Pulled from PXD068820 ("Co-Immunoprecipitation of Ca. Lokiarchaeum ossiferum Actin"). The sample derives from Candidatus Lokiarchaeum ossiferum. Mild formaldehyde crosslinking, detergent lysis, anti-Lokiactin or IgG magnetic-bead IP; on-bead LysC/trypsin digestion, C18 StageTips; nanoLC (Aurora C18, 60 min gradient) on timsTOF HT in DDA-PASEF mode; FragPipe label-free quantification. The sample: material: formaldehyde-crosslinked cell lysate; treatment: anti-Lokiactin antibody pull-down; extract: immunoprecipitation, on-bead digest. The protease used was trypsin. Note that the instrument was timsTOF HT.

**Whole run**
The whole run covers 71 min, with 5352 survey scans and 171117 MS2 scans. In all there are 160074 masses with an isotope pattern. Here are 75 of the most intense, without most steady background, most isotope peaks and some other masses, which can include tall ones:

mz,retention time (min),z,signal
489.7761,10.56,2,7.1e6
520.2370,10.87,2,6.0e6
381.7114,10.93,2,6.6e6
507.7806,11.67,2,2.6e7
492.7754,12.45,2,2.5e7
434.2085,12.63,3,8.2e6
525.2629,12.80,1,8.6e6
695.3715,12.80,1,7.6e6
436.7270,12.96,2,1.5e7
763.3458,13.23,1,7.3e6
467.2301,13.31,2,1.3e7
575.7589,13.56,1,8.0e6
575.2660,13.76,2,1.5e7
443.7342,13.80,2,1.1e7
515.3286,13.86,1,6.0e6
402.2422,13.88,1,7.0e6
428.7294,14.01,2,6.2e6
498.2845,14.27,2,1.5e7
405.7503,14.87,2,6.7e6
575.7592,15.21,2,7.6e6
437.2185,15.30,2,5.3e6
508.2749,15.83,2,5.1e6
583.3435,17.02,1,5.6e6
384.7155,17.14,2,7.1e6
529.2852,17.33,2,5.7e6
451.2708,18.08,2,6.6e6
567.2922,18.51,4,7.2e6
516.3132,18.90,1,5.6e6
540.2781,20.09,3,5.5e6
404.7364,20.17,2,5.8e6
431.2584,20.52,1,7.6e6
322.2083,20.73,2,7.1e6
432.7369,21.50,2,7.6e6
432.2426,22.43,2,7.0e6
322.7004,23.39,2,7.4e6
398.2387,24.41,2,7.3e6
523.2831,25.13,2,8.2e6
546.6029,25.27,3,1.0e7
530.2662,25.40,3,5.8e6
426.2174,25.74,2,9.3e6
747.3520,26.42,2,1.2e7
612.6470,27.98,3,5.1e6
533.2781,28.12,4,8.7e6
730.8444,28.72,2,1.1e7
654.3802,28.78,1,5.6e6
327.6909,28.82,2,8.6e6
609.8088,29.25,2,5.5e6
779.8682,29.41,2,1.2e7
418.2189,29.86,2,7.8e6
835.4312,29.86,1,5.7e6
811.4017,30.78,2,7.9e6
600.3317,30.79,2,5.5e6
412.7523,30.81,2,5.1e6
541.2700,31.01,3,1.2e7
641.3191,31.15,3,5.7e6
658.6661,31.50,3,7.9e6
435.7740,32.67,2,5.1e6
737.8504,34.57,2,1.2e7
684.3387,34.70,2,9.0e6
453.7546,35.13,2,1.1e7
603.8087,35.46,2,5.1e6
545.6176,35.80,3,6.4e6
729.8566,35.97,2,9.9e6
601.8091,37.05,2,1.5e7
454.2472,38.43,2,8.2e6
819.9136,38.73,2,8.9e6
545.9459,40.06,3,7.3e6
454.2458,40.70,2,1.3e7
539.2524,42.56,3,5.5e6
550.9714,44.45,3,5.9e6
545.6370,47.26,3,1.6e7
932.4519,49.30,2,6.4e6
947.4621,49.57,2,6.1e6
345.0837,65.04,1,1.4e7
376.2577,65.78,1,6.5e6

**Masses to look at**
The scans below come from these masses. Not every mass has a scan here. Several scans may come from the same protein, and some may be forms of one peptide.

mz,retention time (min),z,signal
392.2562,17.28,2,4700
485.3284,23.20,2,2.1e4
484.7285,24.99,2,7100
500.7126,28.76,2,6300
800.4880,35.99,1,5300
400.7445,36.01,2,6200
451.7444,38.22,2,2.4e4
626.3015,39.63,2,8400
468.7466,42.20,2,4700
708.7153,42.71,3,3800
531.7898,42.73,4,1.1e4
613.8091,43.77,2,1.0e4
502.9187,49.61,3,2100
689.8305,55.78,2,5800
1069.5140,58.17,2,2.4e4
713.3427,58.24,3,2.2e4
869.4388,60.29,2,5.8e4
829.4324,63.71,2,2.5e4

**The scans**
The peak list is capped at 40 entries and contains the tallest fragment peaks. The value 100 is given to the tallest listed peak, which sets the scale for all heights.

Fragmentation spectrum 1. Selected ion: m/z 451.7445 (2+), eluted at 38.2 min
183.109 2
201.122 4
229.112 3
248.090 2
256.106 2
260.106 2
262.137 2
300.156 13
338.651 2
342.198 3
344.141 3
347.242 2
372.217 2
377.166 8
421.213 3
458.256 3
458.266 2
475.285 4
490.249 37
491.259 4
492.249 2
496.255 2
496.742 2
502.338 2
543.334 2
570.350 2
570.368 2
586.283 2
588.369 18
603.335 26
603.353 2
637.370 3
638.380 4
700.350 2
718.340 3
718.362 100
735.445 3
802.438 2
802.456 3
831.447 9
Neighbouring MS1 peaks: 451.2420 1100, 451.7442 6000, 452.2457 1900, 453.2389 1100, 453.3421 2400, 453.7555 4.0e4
Peak annotations: y2 +DK (262.14) | y3 +D (377.17) | y4 +L (490.25) | y5 +I (603.34) | y6 +D (718.36) | y7 +L (831.45) | b3 +ALD (300.16) | y6-H2O (700.35)
Plausible peptides:
1. ALDILDDK (secure, 99%)

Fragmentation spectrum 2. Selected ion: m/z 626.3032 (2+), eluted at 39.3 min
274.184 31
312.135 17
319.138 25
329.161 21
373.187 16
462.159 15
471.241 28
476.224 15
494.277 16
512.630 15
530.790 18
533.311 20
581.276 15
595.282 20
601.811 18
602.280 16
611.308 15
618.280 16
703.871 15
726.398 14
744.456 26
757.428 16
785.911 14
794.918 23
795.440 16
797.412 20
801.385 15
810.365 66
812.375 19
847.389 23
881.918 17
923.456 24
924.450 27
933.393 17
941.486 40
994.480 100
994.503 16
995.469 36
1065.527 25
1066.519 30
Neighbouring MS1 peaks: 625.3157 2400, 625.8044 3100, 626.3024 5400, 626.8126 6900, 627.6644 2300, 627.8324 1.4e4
Peak annotations: y2 +VR (274.18) | y6 (810.37) | y7 +I (923.46) | y8 +A (994.48) | y9 +A (1065.53) | b3 +WAA (329.16)
Plausible peptides:
1. WAAIYEEDVR (secure, 99%)

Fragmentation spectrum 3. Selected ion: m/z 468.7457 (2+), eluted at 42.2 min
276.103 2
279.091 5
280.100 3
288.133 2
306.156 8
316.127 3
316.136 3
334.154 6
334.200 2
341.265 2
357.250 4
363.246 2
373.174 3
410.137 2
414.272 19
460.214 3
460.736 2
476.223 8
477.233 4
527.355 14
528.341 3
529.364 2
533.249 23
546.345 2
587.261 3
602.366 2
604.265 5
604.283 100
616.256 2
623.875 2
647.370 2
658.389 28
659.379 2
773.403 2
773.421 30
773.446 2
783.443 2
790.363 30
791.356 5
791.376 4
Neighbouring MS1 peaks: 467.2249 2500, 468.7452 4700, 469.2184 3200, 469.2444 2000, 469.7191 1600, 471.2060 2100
Peak annotations: none made
Plausible peptides: not identified

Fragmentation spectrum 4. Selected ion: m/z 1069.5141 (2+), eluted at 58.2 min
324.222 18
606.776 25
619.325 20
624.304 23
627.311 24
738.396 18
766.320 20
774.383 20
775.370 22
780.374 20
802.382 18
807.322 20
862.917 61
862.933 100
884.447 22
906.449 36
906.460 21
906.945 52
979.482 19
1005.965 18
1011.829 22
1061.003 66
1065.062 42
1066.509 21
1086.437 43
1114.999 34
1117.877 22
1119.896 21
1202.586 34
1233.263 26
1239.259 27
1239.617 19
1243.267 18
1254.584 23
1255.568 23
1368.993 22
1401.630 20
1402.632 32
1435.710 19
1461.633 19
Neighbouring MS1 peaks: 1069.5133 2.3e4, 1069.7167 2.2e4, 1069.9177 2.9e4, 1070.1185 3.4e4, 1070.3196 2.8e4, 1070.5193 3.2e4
Peak annotations: y6 (774.38) | y10 (1254.58) | y11 +F (1401.63) | y14++ +PLL (862.93) | y15++ +S (906.45) | b5 (624.30) | b7 +LF (884.45) | y16-NH3++ (979.48) | prec-NH3++ (1061.00) | y15++ isotope (906.95) | y11 isotope (1402.63)
Plausible peptides:
1. YYSPLLFTSEYDLDFHK (probable, 90%)

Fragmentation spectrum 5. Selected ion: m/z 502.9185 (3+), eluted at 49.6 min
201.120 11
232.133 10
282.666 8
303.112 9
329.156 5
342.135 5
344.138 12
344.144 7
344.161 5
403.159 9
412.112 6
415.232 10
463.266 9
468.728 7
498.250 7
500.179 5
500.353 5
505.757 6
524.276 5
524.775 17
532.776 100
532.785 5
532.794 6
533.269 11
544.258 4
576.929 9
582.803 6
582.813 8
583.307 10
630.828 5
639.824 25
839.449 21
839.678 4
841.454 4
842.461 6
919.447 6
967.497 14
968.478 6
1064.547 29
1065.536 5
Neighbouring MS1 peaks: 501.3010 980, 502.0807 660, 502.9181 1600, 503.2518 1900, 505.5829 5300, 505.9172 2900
Peak annotations: y4 (463.27) | y8 (967.50) | y9 +P (1064.55) | y9++ (532.78) | y11++ +DV (639.82) | b3 +DID (344.14) | y11-H2O++ (630.83) | a2 (201.12)
Plausible peptides:
1. DIDVPEDLFMGKK (probable, 90%)

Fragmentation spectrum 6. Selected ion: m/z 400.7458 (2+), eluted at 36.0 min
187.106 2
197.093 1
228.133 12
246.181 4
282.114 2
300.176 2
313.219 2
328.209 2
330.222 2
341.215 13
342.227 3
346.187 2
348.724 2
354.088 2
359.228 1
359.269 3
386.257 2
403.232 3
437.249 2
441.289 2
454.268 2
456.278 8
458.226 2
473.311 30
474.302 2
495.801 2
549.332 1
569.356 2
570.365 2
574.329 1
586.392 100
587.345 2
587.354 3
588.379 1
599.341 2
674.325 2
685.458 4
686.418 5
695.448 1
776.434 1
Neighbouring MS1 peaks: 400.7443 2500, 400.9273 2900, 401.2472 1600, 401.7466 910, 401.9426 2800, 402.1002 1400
Peak annotations: y2 +VK (246.18) | y3 +I (359.27) | y4 +N (473.31) | y5 +I (586.39) | y6 +V (685.46) | y4-NH3 (456.28) | y5-NH3 (569.36) | b2-H2O (197.09) | a2 (187.11) | internal IN (228.13) | internal INI (341.22)
Plausible peptides:
1. DVINIVK (secure, 99%)

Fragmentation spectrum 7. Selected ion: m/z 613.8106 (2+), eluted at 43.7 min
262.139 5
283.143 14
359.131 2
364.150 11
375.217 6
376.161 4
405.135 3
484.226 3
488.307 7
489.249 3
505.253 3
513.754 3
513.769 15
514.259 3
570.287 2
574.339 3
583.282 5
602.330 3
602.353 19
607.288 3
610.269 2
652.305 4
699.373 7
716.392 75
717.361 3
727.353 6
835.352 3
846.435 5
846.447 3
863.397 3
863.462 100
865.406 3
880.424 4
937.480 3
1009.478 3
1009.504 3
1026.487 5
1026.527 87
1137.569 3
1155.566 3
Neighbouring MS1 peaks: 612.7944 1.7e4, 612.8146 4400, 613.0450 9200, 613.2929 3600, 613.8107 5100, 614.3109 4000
Peak annotations: y2 +DK (262.14) | y4 +LL (488.31) | y5 +N (602.35) | y6 +N (716.39) | y7 +F (863.46) | y8 +Y (1026.53) | y8++ (513.77) | y9 +E (1155.57) | b3 +AEY (364.15) | y6-NH3 (699.37) | y7-NH3 (846.44) | y8-NH3 (1009.50) | y8-NH3++ (505.25) | internal FNN (376.16) | internal FNNL (489.25)
Plausible peptides:
1. AEYFNNLLDK (secure, 99%)

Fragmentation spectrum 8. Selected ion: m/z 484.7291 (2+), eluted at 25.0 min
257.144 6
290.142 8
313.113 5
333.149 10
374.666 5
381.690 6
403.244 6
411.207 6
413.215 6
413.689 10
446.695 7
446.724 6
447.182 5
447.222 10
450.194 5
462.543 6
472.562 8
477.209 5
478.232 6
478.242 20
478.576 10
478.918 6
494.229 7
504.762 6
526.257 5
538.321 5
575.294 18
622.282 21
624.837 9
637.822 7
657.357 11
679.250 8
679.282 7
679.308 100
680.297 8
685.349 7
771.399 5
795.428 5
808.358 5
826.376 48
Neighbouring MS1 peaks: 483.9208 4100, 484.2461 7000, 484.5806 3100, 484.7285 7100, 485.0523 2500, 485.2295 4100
Peak annotations: y4 (494.23) | y6 +GA (622.28) | y7 +G (679.31) | y8 +F (826.38) | y8++ (413.69) | y4-NH3 (477.21) | y8-H2O (808.36)
Plausible peptides:
1. AAFGGADTMK (probable, 90%)

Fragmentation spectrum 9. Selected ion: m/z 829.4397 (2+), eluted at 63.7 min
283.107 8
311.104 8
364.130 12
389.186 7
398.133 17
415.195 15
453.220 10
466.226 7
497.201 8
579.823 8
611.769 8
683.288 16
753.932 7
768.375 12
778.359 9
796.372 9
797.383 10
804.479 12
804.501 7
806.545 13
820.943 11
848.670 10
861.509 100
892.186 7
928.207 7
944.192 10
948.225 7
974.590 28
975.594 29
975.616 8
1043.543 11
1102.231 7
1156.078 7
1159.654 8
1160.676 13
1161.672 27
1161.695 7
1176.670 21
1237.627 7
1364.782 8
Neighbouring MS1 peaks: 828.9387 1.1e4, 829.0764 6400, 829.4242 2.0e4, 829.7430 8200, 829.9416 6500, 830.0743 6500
Peak annotations: y8 (804.48) | y9 +G (861.51) | y10 +I (974.59) | y11 +W (1160.68) | b2 +M[Oxidation]Y (311.10) | b3 +S (398.13) | b4 +V (497.20) | b5 +W (683.29) | b6 +I (796.37) | b6-H2O (778.36) | a2 (283.11) | a6 (768.38) | y10 isotope (975.59) | y11 isotope (1161.67)
Plausible peptides:
1. M[Oxidation]YSVWIGGSILSSLK as its M+1 isotope (probable, 90%)

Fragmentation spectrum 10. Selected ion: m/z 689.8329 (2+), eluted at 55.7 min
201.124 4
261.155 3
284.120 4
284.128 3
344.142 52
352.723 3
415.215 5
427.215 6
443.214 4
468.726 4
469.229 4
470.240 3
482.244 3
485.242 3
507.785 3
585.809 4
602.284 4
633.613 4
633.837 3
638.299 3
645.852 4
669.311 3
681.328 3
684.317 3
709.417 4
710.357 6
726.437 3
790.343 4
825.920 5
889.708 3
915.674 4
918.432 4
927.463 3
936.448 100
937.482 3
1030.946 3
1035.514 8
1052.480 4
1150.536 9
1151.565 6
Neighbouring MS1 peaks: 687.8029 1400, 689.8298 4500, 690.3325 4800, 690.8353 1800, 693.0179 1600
Against scan 5, this peptide measures about 128.08 Da lighter. Shared peaks include scan 5's b3. Shifted by that mass, divided by the ion's charge: that scan's y9 to 936.45 (y8 here), y9++ to 468.73 (y8++ here).
Peak annotations: y4 (482.24) | y6 +DL (710.36) | y8 +PE (936.45) | y8++ (468.73) | y9 +V (1035.51) | y10 +D (1150.54) | b3 +DID (344.14) | b4 +V (443.21) | b6 +PE (669.31) | y8-H2O (918.43) | a2 (201.12) | a4 (415.22) | prec-NH3++ (681.33) | internal PEDLF (602.28) | y8++ isotope (469.23)
Plausible peptides:
1. DIDVPEDLFMGK (probable, 90%)

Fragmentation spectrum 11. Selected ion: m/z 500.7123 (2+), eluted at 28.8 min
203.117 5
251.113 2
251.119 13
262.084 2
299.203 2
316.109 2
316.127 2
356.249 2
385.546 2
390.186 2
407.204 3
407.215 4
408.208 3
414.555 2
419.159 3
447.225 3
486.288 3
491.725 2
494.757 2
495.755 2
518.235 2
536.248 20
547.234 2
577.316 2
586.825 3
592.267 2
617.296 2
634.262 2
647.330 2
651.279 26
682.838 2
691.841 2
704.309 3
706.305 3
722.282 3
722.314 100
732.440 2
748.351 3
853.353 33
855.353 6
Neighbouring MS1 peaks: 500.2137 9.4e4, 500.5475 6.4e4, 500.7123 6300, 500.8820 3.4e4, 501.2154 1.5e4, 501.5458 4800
Peak annotations: y3 +MTR (407.20) | y4 +E (536.25) | y5 +D (651.28) | y6 +A (722.31) | y7 +M (853.35) | y4-H2O (518.24) | y6-H2O (704.31) | a2 (251.12)
Plausible peptides:
1. FMADEMTR (secure, 99%)

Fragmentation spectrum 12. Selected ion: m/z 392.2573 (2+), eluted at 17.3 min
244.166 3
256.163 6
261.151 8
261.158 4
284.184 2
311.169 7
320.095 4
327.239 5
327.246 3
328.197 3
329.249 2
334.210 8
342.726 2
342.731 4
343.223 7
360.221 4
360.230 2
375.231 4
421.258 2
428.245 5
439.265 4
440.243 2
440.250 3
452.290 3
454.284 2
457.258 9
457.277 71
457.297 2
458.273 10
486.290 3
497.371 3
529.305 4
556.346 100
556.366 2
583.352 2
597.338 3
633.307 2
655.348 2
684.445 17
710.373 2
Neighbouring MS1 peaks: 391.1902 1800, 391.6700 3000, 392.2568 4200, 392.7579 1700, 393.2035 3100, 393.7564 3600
Peak annotations: y2 +NK (261.16) | y3 +V (360.22) | y4 +P (457.28) | y5 +V (556.35) | y6 +K (684.45) | y6++ (342.73) | b3 +VKV (327.24) | y4-H2O (439.27) | y4-NH3 (440.25) | y6-NH3++ (334.21)
Plausible peptides:
1. VKVPVNK (secure, 99%)

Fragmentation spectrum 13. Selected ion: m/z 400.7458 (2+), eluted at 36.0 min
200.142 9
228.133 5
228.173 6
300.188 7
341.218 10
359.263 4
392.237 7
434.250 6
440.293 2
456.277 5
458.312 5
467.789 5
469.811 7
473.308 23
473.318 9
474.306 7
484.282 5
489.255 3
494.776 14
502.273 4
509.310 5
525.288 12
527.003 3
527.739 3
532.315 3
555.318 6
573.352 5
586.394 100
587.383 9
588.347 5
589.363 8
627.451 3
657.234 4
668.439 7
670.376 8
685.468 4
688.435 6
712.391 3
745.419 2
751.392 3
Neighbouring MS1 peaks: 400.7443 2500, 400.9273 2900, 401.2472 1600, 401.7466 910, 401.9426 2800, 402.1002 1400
Same precursor as scan 6 and at about the same time. Shared peaks include scan 6's y3, y4, y5 and y6.
Peak annotations: y3 +IVK (359.26) | y4 +N (473.31) | y5 +I (586.39) | y6 +V (685.47) | b5 (555.32) | y2-H2O (228.17) | y4-NH3 (456.28) | y6-NH3 (668.44) | a3 (300.19) | prec-NH3++ (392.24) | internal IN-CO (200.14) | internal IN (228.13) | internal INI (341.22)
Plausible peptides:
1. DVINIVK (secure, 98%)

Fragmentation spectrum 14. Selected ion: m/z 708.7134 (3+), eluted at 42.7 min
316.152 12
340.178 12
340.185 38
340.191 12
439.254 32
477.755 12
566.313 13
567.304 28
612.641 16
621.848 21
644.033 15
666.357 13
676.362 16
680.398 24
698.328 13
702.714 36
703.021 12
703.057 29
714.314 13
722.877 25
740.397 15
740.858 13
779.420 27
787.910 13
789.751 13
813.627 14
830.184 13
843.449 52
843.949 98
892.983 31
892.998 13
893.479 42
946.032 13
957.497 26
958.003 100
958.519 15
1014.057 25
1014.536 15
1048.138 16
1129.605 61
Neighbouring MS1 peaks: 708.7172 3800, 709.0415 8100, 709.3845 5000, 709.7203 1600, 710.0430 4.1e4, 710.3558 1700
Peak annotations: y9 (1129.61) | y10++ +I (621.85) | y12++ +SD (722.88) | y13++ +I (779.42) | y15++ +GA (843.45) | y16++ +V (892.98) | y17++ +E (957.50) | y18++ +L (1014.06) | b3 +PLE (340.19) | b4 +V (439.25) | b7 +GAI (680.40) | b16++ (843.95) | y8-H2O (1014.54) | prec-H2O+++ (702.71) | internal ISD (316.15) | y16++ isotope (893.48)
Plausible peptides:
1. PLEVGAISDIPHTQDIYKK (secure, 99%)

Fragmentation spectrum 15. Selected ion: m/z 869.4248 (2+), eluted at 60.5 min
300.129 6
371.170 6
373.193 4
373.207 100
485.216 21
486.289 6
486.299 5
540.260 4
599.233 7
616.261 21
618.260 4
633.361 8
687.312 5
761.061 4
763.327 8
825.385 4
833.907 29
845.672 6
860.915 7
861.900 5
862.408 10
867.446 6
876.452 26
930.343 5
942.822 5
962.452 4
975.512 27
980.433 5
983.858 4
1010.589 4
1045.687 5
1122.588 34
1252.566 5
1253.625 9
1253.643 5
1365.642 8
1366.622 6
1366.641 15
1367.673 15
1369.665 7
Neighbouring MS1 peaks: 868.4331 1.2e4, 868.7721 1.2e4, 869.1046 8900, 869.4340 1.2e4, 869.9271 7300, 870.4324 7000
Peak annotations: y3 +PEK (373.21) | y4 +L (486.29) | y5 +F (633.36) | y7 +NE (876.45) | y8 +V (975.51) | y9 +F (1122.59) | y10 +M (1253.63) | y11 +N (1367.67) | y14++ +PAM (833.91) | b4 (371.17) | b5 +N (485.22) | b6 +M (616.26) | b7 +F (763.33) | b8 +V (862.41) | b11 +NEF (1252.57) | b12 +L (1365.64) | y14-NH3++ (825.39) | b6-NH3 (599.23) | prec-NH3++ (860.92)
Plausible peptides:
1. APAMNMFVNEFLPEK (secure, 99%)

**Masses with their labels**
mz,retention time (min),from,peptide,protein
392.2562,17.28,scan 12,VKVPVNK,CYTH domain-containing protein (A0ABY6HYZ7)
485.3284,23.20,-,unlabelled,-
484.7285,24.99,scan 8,AAFGGADTMK,Phosphoglucomutase/phosphomannomutase (A0ABY6HW59)
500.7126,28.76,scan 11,FMADEMTR,Roadblock/LAMTOR2 domain-containing protein (A0ABY6I1V9)
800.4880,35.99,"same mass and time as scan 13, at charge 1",DVINIVK,Phosphoglucomutase/phosphomannomutase (A0ABY6HW59)
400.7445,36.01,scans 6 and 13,DVINIVK,Phosphoglucomutase/phosphomannomutase (A0ABY6HW59)
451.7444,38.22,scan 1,ALDILDDK,CpXC domain-containing protein (A0ABY6HNJ2)
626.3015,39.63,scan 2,WAAIYEEDVR,CpXC domain-containing protein (A0ABY6HNJ2)
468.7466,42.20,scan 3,unlabelled,-
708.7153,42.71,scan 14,PLEVGAISDIPHTQDIYKK,Phosphoglucomutase/phosphomannomutase (A0ABY6HW59)
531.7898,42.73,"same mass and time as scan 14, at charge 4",PLEVGAISDIPHTQDIYKK,Phosphoglucomutase/phosphomannomutase (A0ABY6HW59)
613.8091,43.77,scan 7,AEYFNNLLDK,CpXC domain-containing protein (A0ABY6HNJ2)
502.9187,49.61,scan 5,DIDVPEDLFMGKK,CpXC domain-containing protein (A0ABY6HNJ2)
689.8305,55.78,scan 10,DIDVPEDLFMGK,CpXC domain-containing protein (A0ABY6HNJ2)
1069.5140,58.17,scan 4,YYSPLLFTSEYDLDFHK,CpXC domain-containing protein (A0ABY6HNJ2)
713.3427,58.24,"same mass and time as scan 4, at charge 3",YYSPLLFTSEYDLDFHK,CpXC domain-containing protein (A0ABY6HNJ2)
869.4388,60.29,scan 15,APAMNMFVNEFLPEK,CpXC domain-containing protein (A0ABY6HNJ2)
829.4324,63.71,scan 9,M[Oxidation]YSVWIGGSILSSLK as its M+1 isotope,"Actin, cytoplasmic 2 (A0ABY6HUK8)"

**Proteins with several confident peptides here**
- Scans 1, 2, 4, 5, 7, 10 and 15: 7 peptides of CpXC domain-containing protein (NEF87_001368, A0ABY6HNJ2). These scans cover residues 19-31, 120-151, 186-193 and 210-229 of its 275 residues.
- Scans 6, 8, 13 and 14: 3 peptides of Phosphoglucomutase/phosphomannomutase (NEF87_004030, A0ABY6HW59). These scans cover residues 144-162, 228-234 and 326-335 of its 465 residues.